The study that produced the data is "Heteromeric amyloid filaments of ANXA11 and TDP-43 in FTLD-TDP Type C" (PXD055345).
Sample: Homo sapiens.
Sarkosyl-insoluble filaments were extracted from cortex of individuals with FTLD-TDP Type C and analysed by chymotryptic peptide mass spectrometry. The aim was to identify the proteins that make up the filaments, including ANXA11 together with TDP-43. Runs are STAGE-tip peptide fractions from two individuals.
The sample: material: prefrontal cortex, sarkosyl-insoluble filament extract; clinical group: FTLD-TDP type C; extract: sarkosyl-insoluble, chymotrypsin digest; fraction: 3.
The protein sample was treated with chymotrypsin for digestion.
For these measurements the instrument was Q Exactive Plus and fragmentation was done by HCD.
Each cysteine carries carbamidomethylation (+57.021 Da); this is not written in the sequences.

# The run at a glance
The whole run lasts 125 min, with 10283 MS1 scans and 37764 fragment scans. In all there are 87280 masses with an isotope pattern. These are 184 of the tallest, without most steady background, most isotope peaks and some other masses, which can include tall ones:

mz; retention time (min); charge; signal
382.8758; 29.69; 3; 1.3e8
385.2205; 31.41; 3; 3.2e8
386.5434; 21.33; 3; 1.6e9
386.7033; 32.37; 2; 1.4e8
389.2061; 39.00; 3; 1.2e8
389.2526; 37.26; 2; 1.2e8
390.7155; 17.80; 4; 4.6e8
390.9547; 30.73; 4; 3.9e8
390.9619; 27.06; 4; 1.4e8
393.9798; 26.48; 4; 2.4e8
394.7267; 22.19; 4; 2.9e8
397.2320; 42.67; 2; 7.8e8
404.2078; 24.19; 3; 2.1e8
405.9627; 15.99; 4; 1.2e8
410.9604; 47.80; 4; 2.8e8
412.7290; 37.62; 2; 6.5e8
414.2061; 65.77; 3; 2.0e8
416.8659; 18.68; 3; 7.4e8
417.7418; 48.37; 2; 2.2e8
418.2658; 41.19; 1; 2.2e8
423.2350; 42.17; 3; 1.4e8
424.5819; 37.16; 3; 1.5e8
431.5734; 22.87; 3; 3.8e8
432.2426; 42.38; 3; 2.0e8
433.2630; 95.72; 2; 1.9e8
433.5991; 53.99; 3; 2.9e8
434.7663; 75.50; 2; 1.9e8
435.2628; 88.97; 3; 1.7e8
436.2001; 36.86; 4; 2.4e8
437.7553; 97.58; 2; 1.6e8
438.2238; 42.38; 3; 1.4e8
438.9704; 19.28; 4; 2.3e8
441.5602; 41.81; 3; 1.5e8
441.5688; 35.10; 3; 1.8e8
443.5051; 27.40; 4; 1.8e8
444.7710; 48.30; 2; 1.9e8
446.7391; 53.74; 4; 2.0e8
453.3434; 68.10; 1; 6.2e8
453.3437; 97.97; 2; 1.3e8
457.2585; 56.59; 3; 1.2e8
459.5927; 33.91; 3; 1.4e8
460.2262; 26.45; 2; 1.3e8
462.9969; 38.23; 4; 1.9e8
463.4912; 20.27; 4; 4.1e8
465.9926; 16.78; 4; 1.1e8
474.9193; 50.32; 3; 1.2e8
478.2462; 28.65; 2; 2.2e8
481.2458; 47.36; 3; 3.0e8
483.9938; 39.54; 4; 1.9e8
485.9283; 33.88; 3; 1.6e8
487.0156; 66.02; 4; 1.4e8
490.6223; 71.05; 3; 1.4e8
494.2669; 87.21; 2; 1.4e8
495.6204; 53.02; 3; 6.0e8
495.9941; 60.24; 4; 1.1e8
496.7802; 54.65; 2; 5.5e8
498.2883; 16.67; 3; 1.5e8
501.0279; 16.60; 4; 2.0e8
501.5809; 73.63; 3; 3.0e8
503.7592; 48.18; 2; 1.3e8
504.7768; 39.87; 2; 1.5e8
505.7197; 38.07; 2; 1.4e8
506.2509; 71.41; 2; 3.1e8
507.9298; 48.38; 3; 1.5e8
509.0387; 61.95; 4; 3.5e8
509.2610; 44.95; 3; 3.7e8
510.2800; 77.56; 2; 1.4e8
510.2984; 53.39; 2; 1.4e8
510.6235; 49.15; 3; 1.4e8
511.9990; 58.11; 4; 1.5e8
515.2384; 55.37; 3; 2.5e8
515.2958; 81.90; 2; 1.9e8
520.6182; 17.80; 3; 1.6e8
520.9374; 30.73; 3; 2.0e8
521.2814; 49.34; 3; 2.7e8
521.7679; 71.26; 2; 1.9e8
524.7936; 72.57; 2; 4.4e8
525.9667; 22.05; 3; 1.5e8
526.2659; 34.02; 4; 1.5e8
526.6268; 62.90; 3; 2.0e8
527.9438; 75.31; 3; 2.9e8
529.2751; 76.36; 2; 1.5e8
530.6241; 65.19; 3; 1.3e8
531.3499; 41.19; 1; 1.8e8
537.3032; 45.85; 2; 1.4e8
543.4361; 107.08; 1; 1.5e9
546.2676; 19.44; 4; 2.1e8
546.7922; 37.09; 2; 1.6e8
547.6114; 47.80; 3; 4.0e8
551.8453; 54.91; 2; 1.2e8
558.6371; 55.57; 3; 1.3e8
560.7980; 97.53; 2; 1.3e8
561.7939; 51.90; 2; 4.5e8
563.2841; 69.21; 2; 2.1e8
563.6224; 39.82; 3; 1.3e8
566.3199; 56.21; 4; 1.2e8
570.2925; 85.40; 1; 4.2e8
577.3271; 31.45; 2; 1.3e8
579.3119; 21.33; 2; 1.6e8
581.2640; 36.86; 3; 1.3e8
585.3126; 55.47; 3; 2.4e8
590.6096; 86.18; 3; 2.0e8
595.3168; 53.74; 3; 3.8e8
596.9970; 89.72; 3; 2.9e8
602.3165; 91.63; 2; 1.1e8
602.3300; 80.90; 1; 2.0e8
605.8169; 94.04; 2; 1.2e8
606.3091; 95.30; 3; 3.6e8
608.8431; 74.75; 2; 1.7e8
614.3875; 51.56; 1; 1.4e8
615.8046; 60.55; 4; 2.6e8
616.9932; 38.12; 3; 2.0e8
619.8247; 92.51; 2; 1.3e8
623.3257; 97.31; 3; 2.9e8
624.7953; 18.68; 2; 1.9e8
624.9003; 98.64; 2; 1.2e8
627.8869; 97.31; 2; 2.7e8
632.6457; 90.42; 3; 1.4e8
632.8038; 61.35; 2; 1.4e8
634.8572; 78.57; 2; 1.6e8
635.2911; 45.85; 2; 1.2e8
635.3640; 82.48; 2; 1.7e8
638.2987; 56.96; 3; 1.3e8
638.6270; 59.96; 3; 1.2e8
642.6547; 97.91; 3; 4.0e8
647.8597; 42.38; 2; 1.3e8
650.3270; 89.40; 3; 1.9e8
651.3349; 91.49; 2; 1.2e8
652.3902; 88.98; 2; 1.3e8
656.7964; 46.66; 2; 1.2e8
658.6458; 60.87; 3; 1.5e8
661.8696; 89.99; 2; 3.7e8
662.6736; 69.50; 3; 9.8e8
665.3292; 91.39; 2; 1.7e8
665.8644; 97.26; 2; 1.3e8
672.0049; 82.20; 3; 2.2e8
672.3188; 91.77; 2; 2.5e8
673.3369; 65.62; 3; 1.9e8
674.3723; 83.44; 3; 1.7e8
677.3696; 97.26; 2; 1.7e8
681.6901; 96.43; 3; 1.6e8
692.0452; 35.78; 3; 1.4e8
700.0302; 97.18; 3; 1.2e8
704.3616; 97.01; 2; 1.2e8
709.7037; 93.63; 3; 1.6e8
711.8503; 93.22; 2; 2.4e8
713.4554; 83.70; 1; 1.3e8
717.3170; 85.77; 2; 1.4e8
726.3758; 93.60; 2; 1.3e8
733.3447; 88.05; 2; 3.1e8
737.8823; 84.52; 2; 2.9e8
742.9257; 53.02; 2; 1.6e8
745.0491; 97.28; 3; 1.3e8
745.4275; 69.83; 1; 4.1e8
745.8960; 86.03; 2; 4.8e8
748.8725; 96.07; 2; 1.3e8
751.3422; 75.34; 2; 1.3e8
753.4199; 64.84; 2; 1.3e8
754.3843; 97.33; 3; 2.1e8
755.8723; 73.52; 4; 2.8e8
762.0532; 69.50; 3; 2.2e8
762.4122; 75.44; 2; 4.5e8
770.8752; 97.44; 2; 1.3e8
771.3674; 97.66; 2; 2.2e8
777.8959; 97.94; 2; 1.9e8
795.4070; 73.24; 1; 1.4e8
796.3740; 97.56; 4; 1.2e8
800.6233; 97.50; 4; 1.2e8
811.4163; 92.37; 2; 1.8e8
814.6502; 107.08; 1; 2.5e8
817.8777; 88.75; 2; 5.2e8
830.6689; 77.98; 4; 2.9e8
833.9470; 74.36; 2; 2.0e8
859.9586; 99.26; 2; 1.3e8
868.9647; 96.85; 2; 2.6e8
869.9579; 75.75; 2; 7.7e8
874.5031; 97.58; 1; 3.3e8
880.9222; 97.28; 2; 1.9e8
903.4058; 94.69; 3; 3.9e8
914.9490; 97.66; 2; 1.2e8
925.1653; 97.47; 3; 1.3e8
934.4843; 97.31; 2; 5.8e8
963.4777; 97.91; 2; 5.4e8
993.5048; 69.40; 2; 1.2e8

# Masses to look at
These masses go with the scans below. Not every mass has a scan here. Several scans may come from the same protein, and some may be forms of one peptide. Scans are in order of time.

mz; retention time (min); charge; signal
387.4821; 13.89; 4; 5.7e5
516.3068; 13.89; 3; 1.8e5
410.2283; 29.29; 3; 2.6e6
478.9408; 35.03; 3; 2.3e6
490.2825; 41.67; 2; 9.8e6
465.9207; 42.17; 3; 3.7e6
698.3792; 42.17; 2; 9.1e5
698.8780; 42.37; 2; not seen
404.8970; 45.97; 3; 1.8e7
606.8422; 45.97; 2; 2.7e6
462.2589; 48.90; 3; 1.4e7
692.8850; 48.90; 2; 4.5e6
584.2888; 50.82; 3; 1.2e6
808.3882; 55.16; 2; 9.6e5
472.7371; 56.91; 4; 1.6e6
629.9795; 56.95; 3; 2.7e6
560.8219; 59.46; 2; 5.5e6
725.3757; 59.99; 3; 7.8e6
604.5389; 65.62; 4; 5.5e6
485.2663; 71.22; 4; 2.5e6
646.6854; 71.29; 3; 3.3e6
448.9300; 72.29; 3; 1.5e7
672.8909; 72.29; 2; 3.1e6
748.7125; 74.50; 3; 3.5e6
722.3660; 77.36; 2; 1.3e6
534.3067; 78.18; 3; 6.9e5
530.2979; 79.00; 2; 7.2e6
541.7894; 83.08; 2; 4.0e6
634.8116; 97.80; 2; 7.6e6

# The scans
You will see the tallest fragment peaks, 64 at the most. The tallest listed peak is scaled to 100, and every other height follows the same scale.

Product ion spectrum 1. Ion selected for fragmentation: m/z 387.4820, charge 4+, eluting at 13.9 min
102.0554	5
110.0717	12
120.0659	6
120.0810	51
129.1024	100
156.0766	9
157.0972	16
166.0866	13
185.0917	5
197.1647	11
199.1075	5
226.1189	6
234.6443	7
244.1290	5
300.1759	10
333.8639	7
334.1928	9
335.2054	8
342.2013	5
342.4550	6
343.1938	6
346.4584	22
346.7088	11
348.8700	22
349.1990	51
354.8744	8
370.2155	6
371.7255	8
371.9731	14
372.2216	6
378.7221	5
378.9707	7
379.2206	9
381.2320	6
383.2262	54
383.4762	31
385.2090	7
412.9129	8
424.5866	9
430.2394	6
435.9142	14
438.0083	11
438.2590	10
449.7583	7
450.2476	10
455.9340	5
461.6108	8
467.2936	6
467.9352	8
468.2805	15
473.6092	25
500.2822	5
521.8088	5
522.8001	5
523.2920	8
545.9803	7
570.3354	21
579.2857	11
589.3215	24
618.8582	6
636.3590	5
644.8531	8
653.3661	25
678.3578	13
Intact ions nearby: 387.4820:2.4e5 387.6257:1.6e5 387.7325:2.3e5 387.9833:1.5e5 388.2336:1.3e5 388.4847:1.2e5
Fragment matches: 166.0866 y1, 450.2476 y3, 579.2857 y4, 678.3578 y5, 354.8744 y8^3, 589.3215 y9^2, 653.3661 y10^2, 435.9142 y10^3, 473.6092 y11^3, 522.8001 y8-H2O^2, 523.2920 y8-NH3^2, 644.8531 y10-NH3^2, 467.2936 b4-H2O, 468.2805 b4-NH3, 234.6443 b4-NH3^2, 383.2262 precursor-NH3^4, 500.2822 KDQK internal, 102.0554 imm(E), 120.0810 imm(F), 383.4762 precursor-NH3^4 13C
Best match: KIKDQKKVERQF
ID confidence: 0.99

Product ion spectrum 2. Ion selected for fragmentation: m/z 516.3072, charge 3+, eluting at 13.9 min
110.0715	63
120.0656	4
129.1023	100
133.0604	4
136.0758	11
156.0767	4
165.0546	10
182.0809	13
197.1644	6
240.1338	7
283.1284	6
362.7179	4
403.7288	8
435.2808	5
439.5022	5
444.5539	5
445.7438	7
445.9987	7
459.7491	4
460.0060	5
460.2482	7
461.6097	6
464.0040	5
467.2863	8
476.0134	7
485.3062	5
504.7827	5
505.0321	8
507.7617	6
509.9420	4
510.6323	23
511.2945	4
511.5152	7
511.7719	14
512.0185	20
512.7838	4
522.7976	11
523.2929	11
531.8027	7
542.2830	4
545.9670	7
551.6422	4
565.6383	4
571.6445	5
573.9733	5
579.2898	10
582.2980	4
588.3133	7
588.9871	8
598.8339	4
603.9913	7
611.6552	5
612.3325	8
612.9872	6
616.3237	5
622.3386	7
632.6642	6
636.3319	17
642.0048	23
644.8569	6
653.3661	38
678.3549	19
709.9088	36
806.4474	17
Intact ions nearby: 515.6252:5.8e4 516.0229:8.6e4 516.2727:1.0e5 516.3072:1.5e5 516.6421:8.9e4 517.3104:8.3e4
Same neutral mass as scan 1, in a different charge state and at about the same time. The peaks in common include scan 1's y4, y5 and y10^2.
Fragment matches: 579.2898 y4, 678.3549 y5, 806.4474 y6, 403.7288 y6^2, 531.8027 y8^2, 653.3661 y10^2, 709.9088 y11^2, 485.3062 b4, 435.2808 b7^2, 522.7976 y8-H2O^2, 523.2929 y8-NH3^2, 644.8569 y10-NH3^2, 362.7179 b6-NH3^2, 510.6323 precursor-NH3^3
Best match: KIKDQKKVERQF
ID confidence: 0.99

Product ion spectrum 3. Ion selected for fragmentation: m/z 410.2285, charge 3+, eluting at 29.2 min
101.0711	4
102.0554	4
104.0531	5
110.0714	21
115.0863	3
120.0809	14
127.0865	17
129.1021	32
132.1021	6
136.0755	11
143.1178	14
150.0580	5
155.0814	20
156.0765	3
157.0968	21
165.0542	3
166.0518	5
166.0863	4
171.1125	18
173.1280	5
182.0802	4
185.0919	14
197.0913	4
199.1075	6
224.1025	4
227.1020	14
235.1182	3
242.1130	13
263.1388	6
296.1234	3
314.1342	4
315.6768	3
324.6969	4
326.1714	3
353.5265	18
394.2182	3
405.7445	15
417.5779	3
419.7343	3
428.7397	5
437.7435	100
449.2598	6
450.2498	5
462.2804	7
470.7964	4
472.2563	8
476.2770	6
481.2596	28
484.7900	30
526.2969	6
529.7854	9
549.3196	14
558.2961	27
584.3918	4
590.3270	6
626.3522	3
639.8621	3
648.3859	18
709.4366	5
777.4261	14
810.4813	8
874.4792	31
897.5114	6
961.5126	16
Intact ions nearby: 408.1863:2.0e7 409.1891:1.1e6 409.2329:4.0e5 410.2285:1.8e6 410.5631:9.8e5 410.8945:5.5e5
Fragment matches: 166.0518 y1, 450.2498 y3, 549.3196 y4, 648.3859 y5, 324.6969 y5^2, 777.4261 y6, 874.4792 y7, 437.7435 y7^2, 961.5126 y8, 481.2596 y8^2, 529.7854 y9^2, 353.5265 y9^3, 558.2961 y10^2, 171.1125 b2, 810.4813 y7-CH4SO, 405.7445 y7-CH4SO^2, 428.7397 y7-H2O^2, 897.5114 y8-CH4SO, 449.2598 y8-CH4SO^2, 472.2563 y8-H2O^2, 526.2969 y10-CH4SO^2, 143.1178 a2, 127.0865 GP-CO internal, 155.0814 GP internal, 157.0968 PS-CO internal, 185.0919 PS internal, 199.1075 PE-CO internal, 224.1025 GPS-H2O internal, 227.1020 PE internal, 242.1130 GPS internal, 296.1234 SPE-H2O internal, 314.1342 SPE internal, 326.1714 PEV internal, 709.4366 PEVVRK internal, 102.0554 imm(E), 104.0531 imm(M)
Best match: IGPSPEVVRKM[+15.9949]
ID confidence: 0.99

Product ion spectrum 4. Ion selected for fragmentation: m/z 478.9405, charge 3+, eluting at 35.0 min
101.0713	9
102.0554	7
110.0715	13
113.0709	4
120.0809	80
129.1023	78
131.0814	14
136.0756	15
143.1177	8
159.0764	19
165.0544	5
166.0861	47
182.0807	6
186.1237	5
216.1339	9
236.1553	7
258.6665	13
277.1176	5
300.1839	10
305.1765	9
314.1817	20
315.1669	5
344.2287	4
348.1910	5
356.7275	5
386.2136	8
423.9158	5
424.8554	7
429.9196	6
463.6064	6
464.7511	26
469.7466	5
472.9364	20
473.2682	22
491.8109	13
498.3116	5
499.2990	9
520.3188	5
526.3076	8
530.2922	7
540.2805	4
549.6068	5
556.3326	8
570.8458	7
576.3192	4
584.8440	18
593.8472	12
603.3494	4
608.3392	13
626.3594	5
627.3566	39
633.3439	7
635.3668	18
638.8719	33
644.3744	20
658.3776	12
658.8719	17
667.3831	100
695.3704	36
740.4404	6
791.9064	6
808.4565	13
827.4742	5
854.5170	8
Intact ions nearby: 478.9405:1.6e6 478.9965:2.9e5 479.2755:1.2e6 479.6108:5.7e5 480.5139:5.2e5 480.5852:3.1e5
Fragment matches: 166.0861 y1, 608.3392 y5, 695.3704 y6, 348.1910 y6^2, 808.4565 y7, 603.3494 y10^2, 638.8719 y11^2, 667.3831 y12^2, 159.0764 b2, 386.2136 b4, 499.2990 b5, 627.3566 b6, 314.1817 b6^2, 740.4404 b7, 827.4742 b8, 570.8458 b11^2, 635.3668 b12^2, 277.1176 y2-H2O, 658.3776 y12-H2O^2, 658.8719 y12-NH3^2, 305.1765 b6-H2O^2, 626.3594 b12-H2O^2, 131.0814 a2, 472.9364 precursor-H2O^3, 473.2682 precursor-NH3^3, 186.1237 KG internal, 216.1339 SK internal, 315.1669 KGE internal, 344.2287 SKK internal, 101.0713 imm(Q), 102.0554 imm(E), 120.0809 imm(F)
Best match: TGARIQISKKGEF
ID confidence: 0.99

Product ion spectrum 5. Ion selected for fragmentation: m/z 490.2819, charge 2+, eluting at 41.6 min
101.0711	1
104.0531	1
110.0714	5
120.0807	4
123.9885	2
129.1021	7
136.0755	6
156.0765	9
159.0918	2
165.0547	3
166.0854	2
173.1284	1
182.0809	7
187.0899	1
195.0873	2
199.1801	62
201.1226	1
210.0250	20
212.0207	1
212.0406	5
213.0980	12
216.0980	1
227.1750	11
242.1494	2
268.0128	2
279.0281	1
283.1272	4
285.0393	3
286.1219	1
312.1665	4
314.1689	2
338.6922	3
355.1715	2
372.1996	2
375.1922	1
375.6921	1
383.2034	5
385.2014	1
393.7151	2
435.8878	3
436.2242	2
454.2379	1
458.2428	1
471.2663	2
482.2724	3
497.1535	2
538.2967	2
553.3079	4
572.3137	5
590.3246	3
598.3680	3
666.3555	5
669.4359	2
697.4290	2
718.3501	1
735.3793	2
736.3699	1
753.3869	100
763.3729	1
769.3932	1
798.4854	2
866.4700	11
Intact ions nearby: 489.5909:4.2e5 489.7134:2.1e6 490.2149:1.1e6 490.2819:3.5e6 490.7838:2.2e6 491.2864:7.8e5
Fragment matches: 182.0809 y1, 283.1272 y2, 538.2967 y4, 666.3555 y5, 753.3869 y6, 866.4700 y7, 227.1750 b2, 598.3680 b5, 697.4290 b6, 798.4854 b7, 735.3793 y6-H2O, 199.1801 a2, 669.4359 a6, 173.1284 IS-CO internal, 201.1226 IS internal, 216.0980 SQ internal, 372.1996 SQR internal, 471.2663 SQRV internal, 101.0711 imm(Q), 136.0755 imm(Y)
Best match: LISQRVTY
ID confidence: 0.99

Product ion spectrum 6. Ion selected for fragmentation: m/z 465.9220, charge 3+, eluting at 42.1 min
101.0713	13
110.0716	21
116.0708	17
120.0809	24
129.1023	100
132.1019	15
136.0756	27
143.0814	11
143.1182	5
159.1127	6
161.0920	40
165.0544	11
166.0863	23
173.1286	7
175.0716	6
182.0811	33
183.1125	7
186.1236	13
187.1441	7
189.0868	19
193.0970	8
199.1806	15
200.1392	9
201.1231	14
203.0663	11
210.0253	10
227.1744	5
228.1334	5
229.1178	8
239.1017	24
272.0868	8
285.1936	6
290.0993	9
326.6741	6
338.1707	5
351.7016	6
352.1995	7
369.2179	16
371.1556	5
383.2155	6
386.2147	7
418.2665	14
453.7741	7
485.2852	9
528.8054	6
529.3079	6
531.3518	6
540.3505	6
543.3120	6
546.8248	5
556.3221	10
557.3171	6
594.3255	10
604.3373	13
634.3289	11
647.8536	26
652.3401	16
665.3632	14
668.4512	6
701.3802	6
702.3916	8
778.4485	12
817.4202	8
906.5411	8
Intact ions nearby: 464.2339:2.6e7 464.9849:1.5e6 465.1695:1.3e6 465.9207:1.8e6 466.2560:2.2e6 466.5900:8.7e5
Fragment matches: 182.0811 y1, 239.1017 y2, 338.1707 y3, 594.3255 y5, 665.3632 y6, 778.4485 y7, 906.5411 y8, 453.7741 y8^2, 546.8248 y10^2, 604.3373 y11^2, 647.8536 y12^2, 189.0868 b2, 161.0920 a2, 272.0868 SDS-H2O internal, 290.0993 SDS internal, 101.0713 imm(Q), 136.0756 imm(Y)
Best match: TSDSVKLAKQVGY
ID confidence: 0.99

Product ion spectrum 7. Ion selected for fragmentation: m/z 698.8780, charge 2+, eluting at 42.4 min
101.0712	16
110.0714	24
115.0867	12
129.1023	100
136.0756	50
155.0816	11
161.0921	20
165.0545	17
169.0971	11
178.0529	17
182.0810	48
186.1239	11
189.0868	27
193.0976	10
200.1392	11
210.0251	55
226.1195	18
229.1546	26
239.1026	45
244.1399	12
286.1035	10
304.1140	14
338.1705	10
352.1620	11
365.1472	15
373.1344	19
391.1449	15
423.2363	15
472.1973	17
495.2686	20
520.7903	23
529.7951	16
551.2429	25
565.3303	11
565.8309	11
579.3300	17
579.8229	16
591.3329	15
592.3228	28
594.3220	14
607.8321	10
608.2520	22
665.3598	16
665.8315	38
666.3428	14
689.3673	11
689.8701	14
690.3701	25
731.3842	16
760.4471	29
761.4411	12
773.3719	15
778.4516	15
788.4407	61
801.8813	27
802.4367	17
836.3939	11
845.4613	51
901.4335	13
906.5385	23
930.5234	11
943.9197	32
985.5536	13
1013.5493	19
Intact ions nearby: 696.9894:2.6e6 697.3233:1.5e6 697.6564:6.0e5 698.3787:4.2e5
Fragment matches: 182.0810 y1, 239.1026 y2, 338.1705 y3, 594.3220 y5, 665.3598 y6, 778.4516 y7, 906.5385 y8, 189.0868 b2, 304.1140 b3, 391.1449 b4, 802.4367 b8, 930.5234 b9, 529.7951 b10^2, 579.3300 b11^2, 286.1035 b3-H2O, 373.1344 b4-H2O, 520.7903 b10-H2O^2, 161.0921 a2, 689.3673 precursor-H2O^2, 689.8701 precursor-NH3^2, 101.0712 imm(Q), 136.0756 imm(Y), 690.3701 precursor-NH3^2 13C
Best match: TSDSVKLAKQVGY picked at isotope +1
ID confidence: 0.99

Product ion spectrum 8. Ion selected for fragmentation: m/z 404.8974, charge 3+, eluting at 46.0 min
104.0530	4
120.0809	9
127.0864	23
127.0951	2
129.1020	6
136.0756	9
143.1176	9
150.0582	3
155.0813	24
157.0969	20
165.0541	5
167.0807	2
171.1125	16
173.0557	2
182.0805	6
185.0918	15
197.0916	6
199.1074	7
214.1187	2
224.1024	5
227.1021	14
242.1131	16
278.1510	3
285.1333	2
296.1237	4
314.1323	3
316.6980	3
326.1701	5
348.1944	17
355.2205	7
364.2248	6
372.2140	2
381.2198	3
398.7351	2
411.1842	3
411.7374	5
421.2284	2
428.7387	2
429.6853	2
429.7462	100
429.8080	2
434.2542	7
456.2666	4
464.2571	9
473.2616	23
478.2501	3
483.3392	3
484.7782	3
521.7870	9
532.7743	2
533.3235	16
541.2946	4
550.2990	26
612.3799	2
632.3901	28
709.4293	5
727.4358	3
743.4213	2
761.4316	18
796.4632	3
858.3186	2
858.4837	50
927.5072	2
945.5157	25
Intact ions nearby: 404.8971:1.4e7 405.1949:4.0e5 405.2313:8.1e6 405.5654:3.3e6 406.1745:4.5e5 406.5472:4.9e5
Relative to scan 3, the neutral mass is about 15.99 Da lighter. Shared peaks include scan 3's b2. Shifted by that mass, divided by the ion's charge: that scan's y1 to 150.0582, y3 to 434.2542, y4 to 533.3235, y5 to 632.3901, y5^2 to 316.6980.
Fragment matches: 150.0582 y1, 278.1510 y2, 434.2542 y3, 533.3235 y4, 632.3901 y5, 316.6980 y5^2, 761.4316 y6, 381.2198 y6^2, 858.4837 y7, 429.7462 y7^2, 945.5157 y8, 473.2616 y8^2, 521.7870 y9^2, 348.1944 y9^3, 550.2990 y10^2, 171.1125 b2, 743.4213 y6-H2O, 372.2140 y6-H2O^2, 421.2284 y7-NH3^2, 927.5072 y8-H2O, 464.2571 y8-H2O^2, 541.2946 y10-H2O^2, 143.1176 a2, 127.0864 GP-CO internal, 155.0813 GP internal, 157.0969 PS-CO internal, 167.0807 PS-H2O internal, 185.0918 PS internal, 199.1074 PE-CO internal, 224.1024 GPS-H2O internal, 227.1021 PE internal, 242.1131 GPS internal, 296.1237 SPE-H2O internal, 314.1323 SPE internal, 326.1701 PEV internal, 411.1842 PSPE internal, 483.3392 VVRK internal, 709.4293 PEVVRK internal, 104.0530 imm(M)
Best match: IGPSPEVVRKM
ID confidence: 0.99

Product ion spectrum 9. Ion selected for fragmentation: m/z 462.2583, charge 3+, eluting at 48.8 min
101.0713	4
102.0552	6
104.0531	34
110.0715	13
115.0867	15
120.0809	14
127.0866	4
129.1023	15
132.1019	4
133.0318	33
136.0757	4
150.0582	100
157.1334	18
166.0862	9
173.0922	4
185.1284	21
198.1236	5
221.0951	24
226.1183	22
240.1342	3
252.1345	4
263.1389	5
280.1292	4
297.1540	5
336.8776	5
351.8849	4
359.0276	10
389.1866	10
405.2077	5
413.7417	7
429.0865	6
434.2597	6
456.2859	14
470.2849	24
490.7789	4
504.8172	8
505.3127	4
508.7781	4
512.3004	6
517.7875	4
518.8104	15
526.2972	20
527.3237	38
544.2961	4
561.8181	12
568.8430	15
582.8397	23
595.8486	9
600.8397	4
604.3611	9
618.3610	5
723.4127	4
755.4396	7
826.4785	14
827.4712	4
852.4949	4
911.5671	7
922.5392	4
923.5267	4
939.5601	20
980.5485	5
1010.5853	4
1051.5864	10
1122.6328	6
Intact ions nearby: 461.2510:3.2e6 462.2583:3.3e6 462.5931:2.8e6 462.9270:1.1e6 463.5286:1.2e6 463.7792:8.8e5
Fragment matches: 150.0582 y1, 221.0951 y2, 185.1284 b2, 826.4785 b7, 413.7417 b7^2, 939.5601 b8, 470.2849 b8^2, 518.8104 b9^2, 582.8397 b10^2, 618.3610 b11^2, 922.5392 b8-NH3, 157.1334 a2, 911.5671 a8, 198.1236 PQ-CO internal, 226.1183 PQ internal, 297.1540 PQA internal, 101.0713 imm(Q), 102.0552 imm(E), 104.0531 imm(M)
Best match: IAEKVREIPQAM
ID confidence: 0.99

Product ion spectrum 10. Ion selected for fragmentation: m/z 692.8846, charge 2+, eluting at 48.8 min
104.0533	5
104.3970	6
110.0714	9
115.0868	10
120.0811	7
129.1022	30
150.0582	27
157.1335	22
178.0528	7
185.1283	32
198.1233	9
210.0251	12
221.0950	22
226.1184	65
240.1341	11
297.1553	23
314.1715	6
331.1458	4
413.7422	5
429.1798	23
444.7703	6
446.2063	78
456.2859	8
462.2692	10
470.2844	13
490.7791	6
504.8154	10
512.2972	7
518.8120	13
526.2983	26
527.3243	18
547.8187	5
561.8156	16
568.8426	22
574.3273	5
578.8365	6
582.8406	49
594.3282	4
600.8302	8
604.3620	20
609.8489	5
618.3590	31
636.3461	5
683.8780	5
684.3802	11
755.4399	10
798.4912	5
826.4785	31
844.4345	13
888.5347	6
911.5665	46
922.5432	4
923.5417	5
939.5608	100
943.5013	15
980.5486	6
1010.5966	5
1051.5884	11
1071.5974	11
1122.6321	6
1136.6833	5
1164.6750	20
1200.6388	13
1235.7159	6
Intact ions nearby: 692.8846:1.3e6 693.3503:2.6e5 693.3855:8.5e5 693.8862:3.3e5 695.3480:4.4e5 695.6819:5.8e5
The same neutral mass as scan 9, in a different charge state and at about the same time. Shared peaks include that scan's b7^2, b8, b8^2, b9^2, b10^2, b11^2, y1 and y2.
Fragment matches: 150.0582 y1, 221.0950 y2, 446.2063 y4, 844.4345 y7, 943.5013 y8, 1071.5974 y9, 1200.6388 y10, 636.3461 y11^2, 185.1283 b2, 314.1715 b3, 826.4785 b7, 413.7422 b7^2, 939.5608 b8, 470.2844 b8^2, 518.8120 b9^2, 1164.6750 b10, 582.8406 b10^2, 1235.7159 b11, 618.3590 b11^2, 331.1458 y3-H2O, 429.1798 y4-NH3, 922.5432 b8-NH3, 574.3273 b10-NH3^2, 609.8489 b11-NH3^2, 157.1335 a2, 911.5665 a8, 1136.6833 a10, 683.8780 precursor-H2O^2, 198.1233 PQ-CO internal, 226.1184 PQ internal, 297.1553 PQA internal, 104.0533 imm(M)
Best match: IAEKVREIPQAM
ID confidence: 0.99

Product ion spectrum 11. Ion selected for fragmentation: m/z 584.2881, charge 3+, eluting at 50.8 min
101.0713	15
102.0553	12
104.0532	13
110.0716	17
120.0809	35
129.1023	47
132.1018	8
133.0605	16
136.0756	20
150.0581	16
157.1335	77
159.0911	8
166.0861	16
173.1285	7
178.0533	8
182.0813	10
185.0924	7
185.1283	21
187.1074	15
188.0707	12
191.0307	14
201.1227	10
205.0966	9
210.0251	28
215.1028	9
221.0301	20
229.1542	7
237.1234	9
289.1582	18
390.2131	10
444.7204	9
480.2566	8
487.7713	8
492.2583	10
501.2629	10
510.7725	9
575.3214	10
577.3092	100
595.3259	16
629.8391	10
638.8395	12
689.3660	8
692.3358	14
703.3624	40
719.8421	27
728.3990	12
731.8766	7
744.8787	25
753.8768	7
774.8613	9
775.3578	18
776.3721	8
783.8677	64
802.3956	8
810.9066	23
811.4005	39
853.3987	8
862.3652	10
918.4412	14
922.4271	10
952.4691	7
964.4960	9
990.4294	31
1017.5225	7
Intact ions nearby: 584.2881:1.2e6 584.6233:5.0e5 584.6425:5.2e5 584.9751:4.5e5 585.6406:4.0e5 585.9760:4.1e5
Fragment matches: 166.0861 y1, 480.2566 y4, 577.3092 y5, 289.1582 y5^2, 692.3358 y6, 922.4271 y8, 719.8421 y12^2, 783.8677 y13^2, 185.1283 b2, 774.8613 y13-H2O^2, 775.3578 y13-NH3^2, 157.1335 a2, 101.0713 imm(Q), 102.0553 imm(E), 120.0809 imm(F)
Best match: AIQCRVTTEDPARSF
ID confidence: 0.99

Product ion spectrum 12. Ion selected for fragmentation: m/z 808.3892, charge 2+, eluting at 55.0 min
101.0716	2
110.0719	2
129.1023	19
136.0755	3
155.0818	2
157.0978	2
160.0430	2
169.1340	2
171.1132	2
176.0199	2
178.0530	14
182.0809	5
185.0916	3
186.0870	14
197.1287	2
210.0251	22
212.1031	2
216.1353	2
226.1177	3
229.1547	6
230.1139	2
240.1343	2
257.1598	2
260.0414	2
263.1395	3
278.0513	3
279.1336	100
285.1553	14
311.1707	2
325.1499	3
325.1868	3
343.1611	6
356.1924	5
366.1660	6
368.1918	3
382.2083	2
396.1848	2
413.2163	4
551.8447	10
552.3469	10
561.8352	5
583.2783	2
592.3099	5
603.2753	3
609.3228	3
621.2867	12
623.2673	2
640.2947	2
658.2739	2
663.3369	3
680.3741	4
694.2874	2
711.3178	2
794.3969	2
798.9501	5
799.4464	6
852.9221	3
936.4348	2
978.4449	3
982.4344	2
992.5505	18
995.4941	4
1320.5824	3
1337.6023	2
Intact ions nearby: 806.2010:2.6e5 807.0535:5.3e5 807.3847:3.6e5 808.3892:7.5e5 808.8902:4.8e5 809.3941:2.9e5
Fragment matches: 182.0809 y1, 279.1336 y2, 366.1660 y3, 621.2867 y6, 186.0870 b2, 285.1553 b3, 356.1924 b4, 413.2163 b5, 680.3741 b8, 995.4941 b11, 603.2753 y6-H2O, 396.1848 b5-NH3, 592.3099 b7-NH3, 257.1598 a3, 155.0818 GP internal, 157.0978 SP-CO internal, 169.1340 PV-CO internal, 171.1132 VA internal, 185.0916 SP internal, 197.1287 PV internal, 212.1031 NP internal, 226.1177 AGP internal, 325.1868 VAGP internal, 343.1611 PTGS internal, 382.2083 PVAN internal, 583.2783 PVANSN internal, 136.0755 imm(Y)
Best match: ANVAGPVANSNPTGSPY
ID confidence: 0.99

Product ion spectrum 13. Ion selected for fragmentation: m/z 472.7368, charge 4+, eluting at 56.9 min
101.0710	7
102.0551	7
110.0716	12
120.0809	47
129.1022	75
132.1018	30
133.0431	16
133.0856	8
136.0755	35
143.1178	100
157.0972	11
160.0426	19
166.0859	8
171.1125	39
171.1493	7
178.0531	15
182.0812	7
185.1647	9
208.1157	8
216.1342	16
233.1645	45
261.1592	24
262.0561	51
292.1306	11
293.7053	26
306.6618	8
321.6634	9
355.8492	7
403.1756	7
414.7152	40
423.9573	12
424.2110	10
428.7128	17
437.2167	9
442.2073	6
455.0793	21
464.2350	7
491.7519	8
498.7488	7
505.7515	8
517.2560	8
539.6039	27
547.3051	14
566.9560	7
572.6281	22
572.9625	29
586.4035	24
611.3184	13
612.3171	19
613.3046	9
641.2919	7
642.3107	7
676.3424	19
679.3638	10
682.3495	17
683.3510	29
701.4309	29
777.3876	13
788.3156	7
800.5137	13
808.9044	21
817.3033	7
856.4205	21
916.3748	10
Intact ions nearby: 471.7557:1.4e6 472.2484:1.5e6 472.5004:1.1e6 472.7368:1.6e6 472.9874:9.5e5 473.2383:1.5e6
Fragment matches: 132.1018 y1, 292.1306 y2, 547.3051 y4, 676.3424 y5, 777.3876 y6, 216.1342 b2, 856.4205 b7, 428.7128 b7^2, 505.7515 b9^2, 102.0551 imm(E), 120.0809 imm(F), 133.0431 imm(C(cam)), 136.0755 imm(Y)
Best match: SKSKDFYPGTTERVCL
ID confidence: 0.99

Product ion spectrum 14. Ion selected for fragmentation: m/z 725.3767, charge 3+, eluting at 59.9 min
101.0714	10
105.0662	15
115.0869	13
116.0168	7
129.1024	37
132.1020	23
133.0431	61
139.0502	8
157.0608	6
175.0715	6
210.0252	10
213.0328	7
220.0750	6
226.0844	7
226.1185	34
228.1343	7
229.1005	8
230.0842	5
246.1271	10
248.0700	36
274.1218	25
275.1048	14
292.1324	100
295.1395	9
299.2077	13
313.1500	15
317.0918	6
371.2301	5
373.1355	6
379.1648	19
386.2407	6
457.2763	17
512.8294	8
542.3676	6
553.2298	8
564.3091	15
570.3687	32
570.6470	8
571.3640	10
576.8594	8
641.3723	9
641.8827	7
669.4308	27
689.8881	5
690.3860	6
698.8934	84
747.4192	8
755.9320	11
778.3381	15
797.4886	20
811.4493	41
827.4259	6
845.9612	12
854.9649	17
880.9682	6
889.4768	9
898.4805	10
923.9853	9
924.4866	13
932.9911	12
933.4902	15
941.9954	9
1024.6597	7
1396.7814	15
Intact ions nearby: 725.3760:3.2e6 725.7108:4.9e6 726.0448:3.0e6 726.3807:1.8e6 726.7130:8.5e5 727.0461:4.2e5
Fragment matches: 132.1020 y1, 292.1324 y2, 379.1648 y3, 553.2298 y5, 778.3381 y7, 299.2077 b3, 386.2407 b4, 457.2763 b5, 669.4308 b7, 797.4886 b8, 1024.6597 b10, 512.8294 b10^2, 576.8594 b11^2, 1396.7814 b13, 698.8934 b13^2, 747.4192 b14^2, 811.4493 b15^2, 854.9649 b16^2, 898.4805 b17^2, 941.9954 b18^2, 274.1218 y2-H2O, 689.8881 b13-H2O^2, 690.3860 b13-NH3^2, 845.9612 b16-H2O^2, 889.4768 b17-H2O^2, 932.9911 b18-H2O^2, 933.4902 b18-NH3^2, 157.0608 SS-H2O internal, 175.0715 SS internal, 220.0750 SC-CO internal, 226.1185 PQ internal, 228.1343 VQ internal, 248.0700 SC internal, 295.1395 PQS-H2O internal, 313.1500 PQS internal, 371.2301 VSAI internal, 373.1355 QED internal, 101.0714 imm(Q), 133.0431 imm(C(cam))
Best match: KAVSAIVQKVQEDPQSSSCL
ID confidence: 0.99

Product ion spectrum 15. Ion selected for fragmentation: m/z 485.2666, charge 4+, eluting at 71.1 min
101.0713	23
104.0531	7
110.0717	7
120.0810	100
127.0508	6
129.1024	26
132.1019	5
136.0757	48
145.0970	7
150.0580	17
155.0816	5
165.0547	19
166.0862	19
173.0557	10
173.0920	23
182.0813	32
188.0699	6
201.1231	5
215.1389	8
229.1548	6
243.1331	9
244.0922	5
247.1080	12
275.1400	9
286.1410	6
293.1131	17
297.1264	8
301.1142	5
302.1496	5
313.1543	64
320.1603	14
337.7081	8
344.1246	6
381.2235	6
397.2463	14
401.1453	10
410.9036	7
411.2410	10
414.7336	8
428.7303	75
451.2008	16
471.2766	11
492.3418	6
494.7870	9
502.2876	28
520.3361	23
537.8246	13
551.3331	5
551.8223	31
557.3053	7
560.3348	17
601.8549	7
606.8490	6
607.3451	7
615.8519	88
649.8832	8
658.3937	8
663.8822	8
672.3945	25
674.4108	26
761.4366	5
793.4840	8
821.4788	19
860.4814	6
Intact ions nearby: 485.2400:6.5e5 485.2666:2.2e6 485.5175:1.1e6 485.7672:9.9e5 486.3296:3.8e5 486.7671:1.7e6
Fragment matches: 182.0813 y1, 243.1331 b2, 761.4366 b6, 381.2235 b6^2, 502.2876 b8^2, 551.8223 b9^2, 615.8519 b10^2, 410.9036 b10^3, 672.3945 b11^2, 293.1131 y2-NH3, 606.8490 b10-H2O^2, 663.8822 b11-NH3^2, 215.1389 a2, 286.1410 LGD internal, 301.1142 GDQ internal, 101.0713 imm(Q), 110.0717 imm(H), 136.0757 imm(Y), 411.2410 b10^3 13C, 607.3451 b10-H2O^2 13C
Best match: IEKPRHIEVQILGDQY
ID confidence: 0.90

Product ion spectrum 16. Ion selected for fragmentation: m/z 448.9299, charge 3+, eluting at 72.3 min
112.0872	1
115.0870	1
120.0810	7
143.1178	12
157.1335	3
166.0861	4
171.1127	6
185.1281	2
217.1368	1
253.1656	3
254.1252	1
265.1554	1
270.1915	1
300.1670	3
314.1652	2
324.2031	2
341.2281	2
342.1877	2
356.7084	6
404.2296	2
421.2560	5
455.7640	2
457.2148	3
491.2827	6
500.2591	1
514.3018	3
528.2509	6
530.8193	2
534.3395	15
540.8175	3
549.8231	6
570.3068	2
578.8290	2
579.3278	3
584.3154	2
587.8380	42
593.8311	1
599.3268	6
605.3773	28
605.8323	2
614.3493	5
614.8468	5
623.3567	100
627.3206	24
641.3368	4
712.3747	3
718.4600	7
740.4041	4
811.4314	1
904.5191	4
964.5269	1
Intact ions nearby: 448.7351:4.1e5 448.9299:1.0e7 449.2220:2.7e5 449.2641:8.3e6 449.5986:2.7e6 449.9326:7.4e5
Fragment matches: 166.0861 y1, 265.1554 y2, 421.2560 y3, 534.3395 y4, 605.3773 y5, 718.4600 y6, 904.5191 y8, 530.8193 y9^2, 587.8380 y10^2, 623.3567 y11^2, 171.1127 b2, 627.3206 b6, 314.1652 b6^2, 740.4041 b7, 540.8175 b10^2, 404.2296 y3-NH3, 578.8290 y10-H2O^2, 579.3278 y10-NH3^2, 614.3493 y11-H2O^2, 614.8468 y11-NH3^2, 143.1178 a2, 599.3268 a6, 157.1335 IA-CO internal, 185.1281 IA internal, 270.1915 IR internal, 341.2281 AIR internal, 342.1877 ANR internal, 457.2148 NRGE internal, 112.0872 imm(R-NH3), 120.0810 imm(F)
Best match: VANRGEIAIRVF
ID confidence: 0.99

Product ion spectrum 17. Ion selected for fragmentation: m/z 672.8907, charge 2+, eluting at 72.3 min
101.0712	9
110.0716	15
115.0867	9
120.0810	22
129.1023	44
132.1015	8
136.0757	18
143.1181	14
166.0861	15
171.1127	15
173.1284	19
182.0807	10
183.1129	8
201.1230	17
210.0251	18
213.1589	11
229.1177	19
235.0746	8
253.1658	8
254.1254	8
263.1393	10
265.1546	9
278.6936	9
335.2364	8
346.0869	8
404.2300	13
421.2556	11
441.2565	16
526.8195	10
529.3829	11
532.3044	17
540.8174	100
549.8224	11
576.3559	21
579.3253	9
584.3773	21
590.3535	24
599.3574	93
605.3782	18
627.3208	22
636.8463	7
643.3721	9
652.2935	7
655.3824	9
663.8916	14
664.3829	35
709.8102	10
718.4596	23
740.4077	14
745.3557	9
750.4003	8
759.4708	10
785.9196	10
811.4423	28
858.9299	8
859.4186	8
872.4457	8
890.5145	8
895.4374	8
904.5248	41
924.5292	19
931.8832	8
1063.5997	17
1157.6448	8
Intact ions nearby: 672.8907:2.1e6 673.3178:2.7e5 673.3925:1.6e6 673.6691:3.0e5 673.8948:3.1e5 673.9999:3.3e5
Same neutral mass as scan 16, in a different charge state and at about the same time. Shared peaks include scan 16's b7, b10^2, y1, y2, y3, y5, y6 and y8.
Fragment matches: 166.0861 y1, 265.1546 y2, 421.2556 y3, 605.3782 y5, 718.4596 y6, 904.5248 y8, 171.1127 b2, 441.2565 b4, 627.3208 b6, 740.4077 b7, 811.4423 b8, 924.5292 b9, 540.8174 b10^2, 590.3535 b11^2, 404.2300 y3-NH3, 1157.6448 y10-NH3, 579.3253 y10-NH3^2, 1063.5997 b10-NH3, 532.3044 b10-NH3^2, 143.1181 a2, 663.8916 precursor-H2O^2, 664.3829 precursor-NH3^2, 120.0810 imm(F)
Best match: VANRGEIAIRVF
ID confidence: 0.99

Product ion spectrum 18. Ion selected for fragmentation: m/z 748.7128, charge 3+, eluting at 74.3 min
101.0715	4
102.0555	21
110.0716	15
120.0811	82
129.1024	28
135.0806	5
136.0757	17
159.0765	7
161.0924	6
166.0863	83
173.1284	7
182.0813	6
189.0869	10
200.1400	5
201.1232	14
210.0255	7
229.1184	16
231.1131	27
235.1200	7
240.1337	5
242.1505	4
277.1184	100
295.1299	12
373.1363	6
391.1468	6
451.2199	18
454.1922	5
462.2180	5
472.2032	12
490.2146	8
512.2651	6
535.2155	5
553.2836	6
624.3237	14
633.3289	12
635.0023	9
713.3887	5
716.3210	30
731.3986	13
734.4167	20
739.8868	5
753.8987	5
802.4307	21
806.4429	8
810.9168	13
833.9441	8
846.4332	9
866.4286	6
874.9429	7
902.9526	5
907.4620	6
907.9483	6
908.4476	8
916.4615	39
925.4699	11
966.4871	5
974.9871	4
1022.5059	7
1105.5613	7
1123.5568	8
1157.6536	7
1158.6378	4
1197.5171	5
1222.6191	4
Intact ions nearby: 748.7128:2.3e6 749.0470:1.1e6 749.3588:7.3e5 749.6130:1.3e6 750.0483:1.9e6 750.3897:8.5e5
Fragment matches: 166.0863 y1, 295.1299 y2, 189.0869 b2, 391.1468 b4, 490.2146 b5, 731.3986 b7, 802.4307 b8, 1157.6536 b11, 753.8987 b14^2, 810.9168 b15^2, 846.4332 b16^2, 874.9429 b17^2, 925.4699 b18^2, 277.1184 y2-H2O, 373.1363 b4-H2O, 472.2032 b5-H2O, 713.3887 b7-H2O, 866.4286 b17-NH3^2, 916.4615 b18-H2O^2, 966.4871 b19-NH3^2, 161.0924 a2, 462.2180 a5, 159.0765 GT internal, 173.1284 TV-CO internal, 200.1400 AK internal, 201.1232 TV internal, 229.1184 VE internal, 101.0715 imm(Q), 102.0555 imm(E), 120.0811 imm(F), 136.0757 imm(Y)
Best match: TSDSVKLAKQVGYENAGTVEF picked at isotope +1
ID confidence: 0.99

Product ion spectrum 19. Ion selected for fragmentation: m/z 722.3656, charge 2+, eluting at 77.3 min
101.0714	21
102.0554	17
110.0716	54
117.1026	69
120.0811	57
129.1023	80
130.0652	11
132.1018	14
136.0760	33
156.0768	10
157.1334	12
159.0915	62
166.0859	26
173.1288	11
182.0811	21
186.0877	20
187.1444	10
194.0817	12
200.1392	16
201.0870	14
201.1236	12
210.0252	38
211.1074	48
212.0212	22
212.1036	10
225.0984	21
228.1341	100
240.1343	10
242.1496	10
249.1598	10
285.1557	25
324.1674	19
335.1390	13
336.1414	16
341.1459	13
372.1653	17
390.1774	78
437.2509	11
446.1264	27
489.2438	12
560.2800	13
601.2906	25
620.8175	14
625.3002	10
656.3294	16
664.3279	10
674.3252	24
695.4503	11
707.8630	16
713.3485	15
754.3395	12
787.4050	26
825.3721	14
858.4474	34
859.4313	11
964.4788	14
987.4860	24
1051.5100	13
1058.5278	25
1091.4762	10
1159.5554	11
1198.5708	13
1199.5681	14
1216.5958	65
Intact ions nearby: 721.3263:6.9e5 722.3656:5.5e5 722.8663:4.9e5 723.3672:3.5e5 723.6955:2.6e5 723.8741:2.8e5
Fragment matches: 166.0859 y1, 390.1774 y3, 489.2438 y4, 560.2800 y5, 674.3252 y6, 787.4050 y7, 858.4474 y8, 987.4860 y9, 1058.5278 y10, 1216.5958 y12, 228.1341 b2, 285.1557 b3, 372.1653 y3-H2O, 1198.5708 y12-H2O, 1199.5681 y12-NH3, 211.1074 b2-NH3, 200.1392 a2, 186.0877 QG internal, 201.0870 AE internal, 225.0984 HS internal, 324.1674 VHS internal, 101.0714 imm(Q), 102.0554 imm(E), 110.0716 imm(H), 120.0811 imm(F)
Best match: VQGTAEALNAVHSF
ID confidence: 0.99

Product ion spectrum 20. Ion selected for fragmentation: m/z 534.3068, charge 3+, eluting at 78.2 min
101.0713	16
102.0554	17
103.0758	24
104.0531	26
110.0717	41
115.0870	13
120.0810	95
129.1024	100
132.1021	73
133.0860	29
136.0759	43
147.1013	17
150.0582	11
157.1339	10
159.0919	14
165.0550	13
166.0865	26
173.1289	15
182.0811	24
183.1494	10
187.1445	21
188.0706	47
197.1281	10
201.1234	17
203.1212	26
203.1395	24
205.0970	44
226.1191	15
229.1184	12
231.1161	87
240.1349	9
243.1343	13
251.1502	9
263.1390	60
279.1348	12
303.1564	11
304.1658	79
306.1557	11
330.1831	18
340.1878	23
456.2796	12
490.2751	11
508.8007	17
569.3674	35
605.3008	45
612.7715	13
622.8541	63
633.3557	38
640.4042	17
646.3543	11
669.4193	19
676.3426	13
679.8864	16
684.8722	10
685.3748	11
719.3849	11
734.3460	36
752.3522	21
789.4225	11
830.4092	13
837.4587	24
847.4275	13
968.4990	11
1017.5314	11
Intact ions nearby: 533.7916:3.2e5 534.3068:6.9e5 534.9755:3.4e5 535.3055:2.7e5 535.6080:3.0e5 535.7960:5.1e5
Fragment matches: 132.1021 y1, 456.2796 b4, 569.3674 b5, 640.4042 b6, 508.8007 b10^2, 622.8541 b12^2, 243.1343 y2-NH3, 340.1878 y3-NH3, 847.4275 y8-NH3, 101.0713 imm(Q), 102.0554 imm(E), 110.0717 imm(H)
Best match: KVVEIAPAAHLDPQL
ID confidence: 0.90

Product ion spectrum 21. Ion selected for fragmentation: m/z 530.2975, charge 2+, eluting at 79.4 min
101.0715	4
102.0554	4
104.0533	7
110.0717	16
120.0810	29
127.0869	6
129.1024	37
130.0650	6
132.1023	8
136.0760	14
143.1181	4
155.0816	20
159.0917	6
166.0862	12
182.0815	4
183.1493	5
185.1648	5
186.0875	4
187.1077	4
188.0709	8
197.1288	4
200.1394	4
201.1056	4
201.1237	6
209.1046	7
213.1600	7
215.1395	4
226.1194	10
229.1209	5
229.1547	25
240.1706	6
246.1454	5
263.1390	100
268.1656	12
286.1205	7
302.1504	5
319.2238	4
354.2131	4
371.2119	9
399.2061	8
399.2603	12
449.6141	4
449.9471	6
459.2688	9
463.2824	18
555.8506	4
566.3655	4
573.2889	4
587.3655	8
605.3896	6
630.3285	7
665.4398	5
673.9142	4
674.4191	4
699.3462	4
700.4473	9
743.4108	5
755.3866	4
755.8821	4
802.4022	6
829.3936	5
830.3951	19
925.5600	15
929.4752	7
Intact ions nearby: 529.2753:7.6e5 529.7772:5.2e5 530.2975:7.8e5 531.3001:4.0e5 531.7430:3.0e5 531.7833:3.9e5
Fragment matches: 132.1023 y1, 246.1454 y2, 630.3285 b5, 743.4108 b6, 229.1209 y2-NH3, 101.0715 imm(Q), 102.0554 imm(E), 104.0533 imm(M)
Best match: KLMEQLANL
ID confidence: 0.85
Also possible: anything else (0.15)

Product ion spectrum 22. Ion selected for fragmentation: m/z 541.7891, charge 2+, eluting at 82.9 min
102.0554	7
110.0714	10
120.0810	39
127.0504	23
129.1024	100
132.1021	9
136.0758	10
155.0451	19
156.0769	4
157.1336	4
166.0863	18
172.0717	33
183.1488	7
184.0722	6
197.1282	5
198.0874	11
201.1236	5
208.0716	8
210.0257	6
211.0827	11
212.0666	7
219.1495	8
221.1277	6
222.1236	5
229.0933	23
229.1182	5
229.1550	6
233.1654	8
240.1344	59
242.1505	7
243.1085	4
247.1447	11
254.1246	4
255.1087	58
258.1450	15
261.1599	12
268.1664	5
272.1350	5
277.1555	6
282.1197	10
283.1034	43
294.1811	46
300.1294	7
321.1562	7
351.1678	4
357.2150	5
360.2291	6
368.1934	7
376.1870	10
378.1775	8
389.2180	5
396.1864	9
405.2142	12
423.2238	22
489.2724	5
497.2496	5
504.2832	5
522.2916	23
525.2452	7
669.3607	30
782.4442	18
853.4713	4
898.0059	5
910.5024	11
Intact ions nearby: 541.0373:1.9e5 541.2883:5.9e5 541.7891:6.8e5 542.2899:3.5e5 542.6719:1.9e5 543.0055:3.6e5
Fragment matches: 166.0863 y1, 294.1811 y2, 423.2238 y3, 522.2916 y4, 669.3607 y5, 782.4442 y6, 910.5024 y8, 172.0717 b2, 229.0933 b3, 300.1294 b4, 277.1555 y2-NH3, 405.2142 y3-H2O, 504.2832 y4-H2O, 155.0451 b2-NH3, 211.0827 b3-H2O, 212.0666 b3-NH3, 282.1197 b4-H2O, 283.1034 b4-NH3, 396.1864 b5-NH3, 272.1350 a4, 201.1236 VE-CO internal, 219.1495 FV-CO internal, 229.1182 VE internal, 233.1654 LF-CO internal, 240.1344 EK-H2O internal, 242.1505 GAL internal, 243.1085 NGA internal, 247.1447 FV internal, 258.1450 EK internal, 261.1599 LF internal, 357.2150 VEK internal, 360.2291 LFV internal, 376.1870 FVE internal, 389.2180 GALF internal, 489.2724 LFVE internal, 102.0554 imm(E), 120.0810 imm(F)
Best match: GNGALFVEKF picked at isotope +1
ID confidence: 0.99

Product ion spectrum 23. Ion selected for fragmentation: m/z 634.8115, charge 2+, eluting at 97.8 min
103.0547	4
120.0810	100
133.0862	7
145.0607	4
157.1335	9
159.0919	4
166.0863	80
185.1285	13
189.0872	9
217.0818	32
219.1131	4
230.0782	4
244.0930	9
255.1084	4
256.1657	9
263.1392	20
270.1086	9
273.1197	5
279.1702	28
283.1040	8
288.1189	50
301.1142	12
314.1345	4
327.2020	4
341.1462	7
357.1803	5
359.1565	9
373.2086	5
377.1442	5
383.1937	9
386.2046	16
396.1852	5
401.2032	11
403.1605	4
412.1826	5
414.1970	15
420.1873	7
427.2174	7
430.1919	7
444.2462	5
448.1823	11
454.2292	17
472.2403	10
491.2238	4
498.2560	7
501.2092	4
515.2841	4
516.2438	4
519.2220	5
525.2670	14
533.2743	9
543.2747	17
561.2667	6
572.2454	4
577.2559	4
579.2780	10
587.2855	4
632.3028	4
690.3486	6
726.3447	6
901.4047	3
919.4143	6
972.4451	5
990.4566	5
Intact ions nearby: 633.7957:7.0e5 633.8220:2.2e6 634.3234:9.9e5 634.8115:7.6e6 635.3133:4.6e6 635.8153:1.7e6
Fragment matches: 166.0863 y1, 279.1702 y2, 579.2780 y6, 726.3447 y7, 217.0818 b2, 288.1189 b3, 401.2032 b4, 472.2403 b5, 543.2747 b6, 690.3486 b7, 919.4143 b10, 990.4566 b11, 270.1086 b3-H2O, 383.1937 b4-H2O, 454.2292 b5-H2O, 525.2670 b6-H2O, 901.4047 b10-H2O, 972.4451 b11-H2O, 189.0872 a2, 373.2086 a4, 444.2462 a5, 515.2841 a6, 157.1335 AL-CO internal, 185.1285 AL internal, 219.1131 AF internal, 230.0782 GN[+0.9840]G internal, 244.0930 N[+0.9840]GA internal, 256.1657 ALA internal, 301.1142 GN[+0.9840]GA internal, 327.2020 ALAA internal, 377.1442 FGN[+0.9840]G internal, 120.0810 imm(F)
Best match: SEALAAFGN[+0.9840]GALF
ID confidence: 0.95

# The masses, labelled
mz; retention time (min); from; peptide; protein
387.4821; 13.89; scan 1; KIKDQKKVERQF; TBC1D9B
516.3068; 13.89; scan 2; KIKDQKKVERQF; TBC1D9B
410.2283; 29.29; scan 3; IGPSPEVVRKM[+15.9949]; PC
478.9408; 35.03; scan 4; TGARIQISKKGEF; NOVA2 (or a close relative)
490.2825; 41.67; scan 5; LISQRVTY; NOVA2
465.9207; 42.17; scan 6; TSDSVKLAKQVGY; PC
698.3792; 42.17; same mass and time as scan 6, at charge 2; TSDSVKLAKQVGY; PC
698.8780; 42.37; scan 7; TSDSVKLAKQVGY picked at isotope +1; PC
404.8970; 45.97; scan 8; IGPSPEVVRKM; PC
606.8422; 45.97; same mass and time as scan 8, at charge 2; IGPSPEVVRKM; PC
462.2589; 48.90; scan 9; IAEKVREIPQAM; NOVA2
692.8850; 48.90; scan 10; IAEKVREIPQAM; NOVA2
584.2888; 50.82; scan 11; AIQCRVTTEDPARSF; PC
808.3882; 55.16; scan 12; ANVAGPVANSNPTGSPY; NOVA2
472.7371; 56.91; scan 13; SKSKDFYPGTTERVCL; NOVA2 (or a close relative)
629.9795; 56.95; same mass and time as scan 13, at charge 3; SKSKDFYPGTTERVCL; NOVA2 (or a close relative)
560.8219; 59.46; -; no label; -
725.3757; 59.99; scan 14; KAVSAIVQKVQEDPQSSSCL; NOVA2
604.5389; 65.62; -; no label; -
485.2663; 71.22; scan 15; IEKPRHIEVQILGDQY; PC
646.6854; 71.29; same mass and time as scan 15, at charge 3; IEKPRHIEVQILGDQY; PC
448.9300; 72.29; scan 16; VANRGEIAIRVF; PC
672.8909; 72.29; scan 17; VANRGEIAIRVF; PC
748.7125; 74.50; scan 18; TSDSVKLAKQVGYENAGTVEF picked at isotope +1; PC
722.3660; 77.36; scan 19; VQGTAEALNAVHSF; NOVA2
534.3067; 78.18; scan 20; KVVEIAPAAHLDPQL; PC
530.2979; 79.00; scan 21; KLMEQLANL; TBC1D9B (or a close relative)
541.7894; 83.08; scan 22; GNGALFVEKF picked at isotope +1; PC
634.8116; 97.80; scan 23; SEALAAFGN[+0.9840]GALF; PC

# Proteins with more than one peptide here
- Scans 1, 2 and 21: 2 peptides of TBC1 domain family member 9B (TBC1D9B, Q66K14). These scans cover residues 239-247 and 1226-1237 of its 1250 residues. 1 of the peptides could also come from a close relative.
- Scans 3, 6, 7, 8, 11, 15, 16, 17, 18, 20, 22 and 23: 9 peptides of Pyruvate carboxylase, mitochondrial (PC, P11498). These scans cover residues 42-53, 139-149, 222-254, 273-287, 292-312 and 373-387 of its 1178 residues.
- Scans 4, 5, 9, 10, 12, 13, 14 and 19: 7 peptides of RNA-binding protein Nova-2 (NOVA2, Q9UNW9). These scans cover residues 69-110, 191-210, 215-231, 436-448 and 472-479 of its 492 residues. 2 of the peptides could also come from a close relative.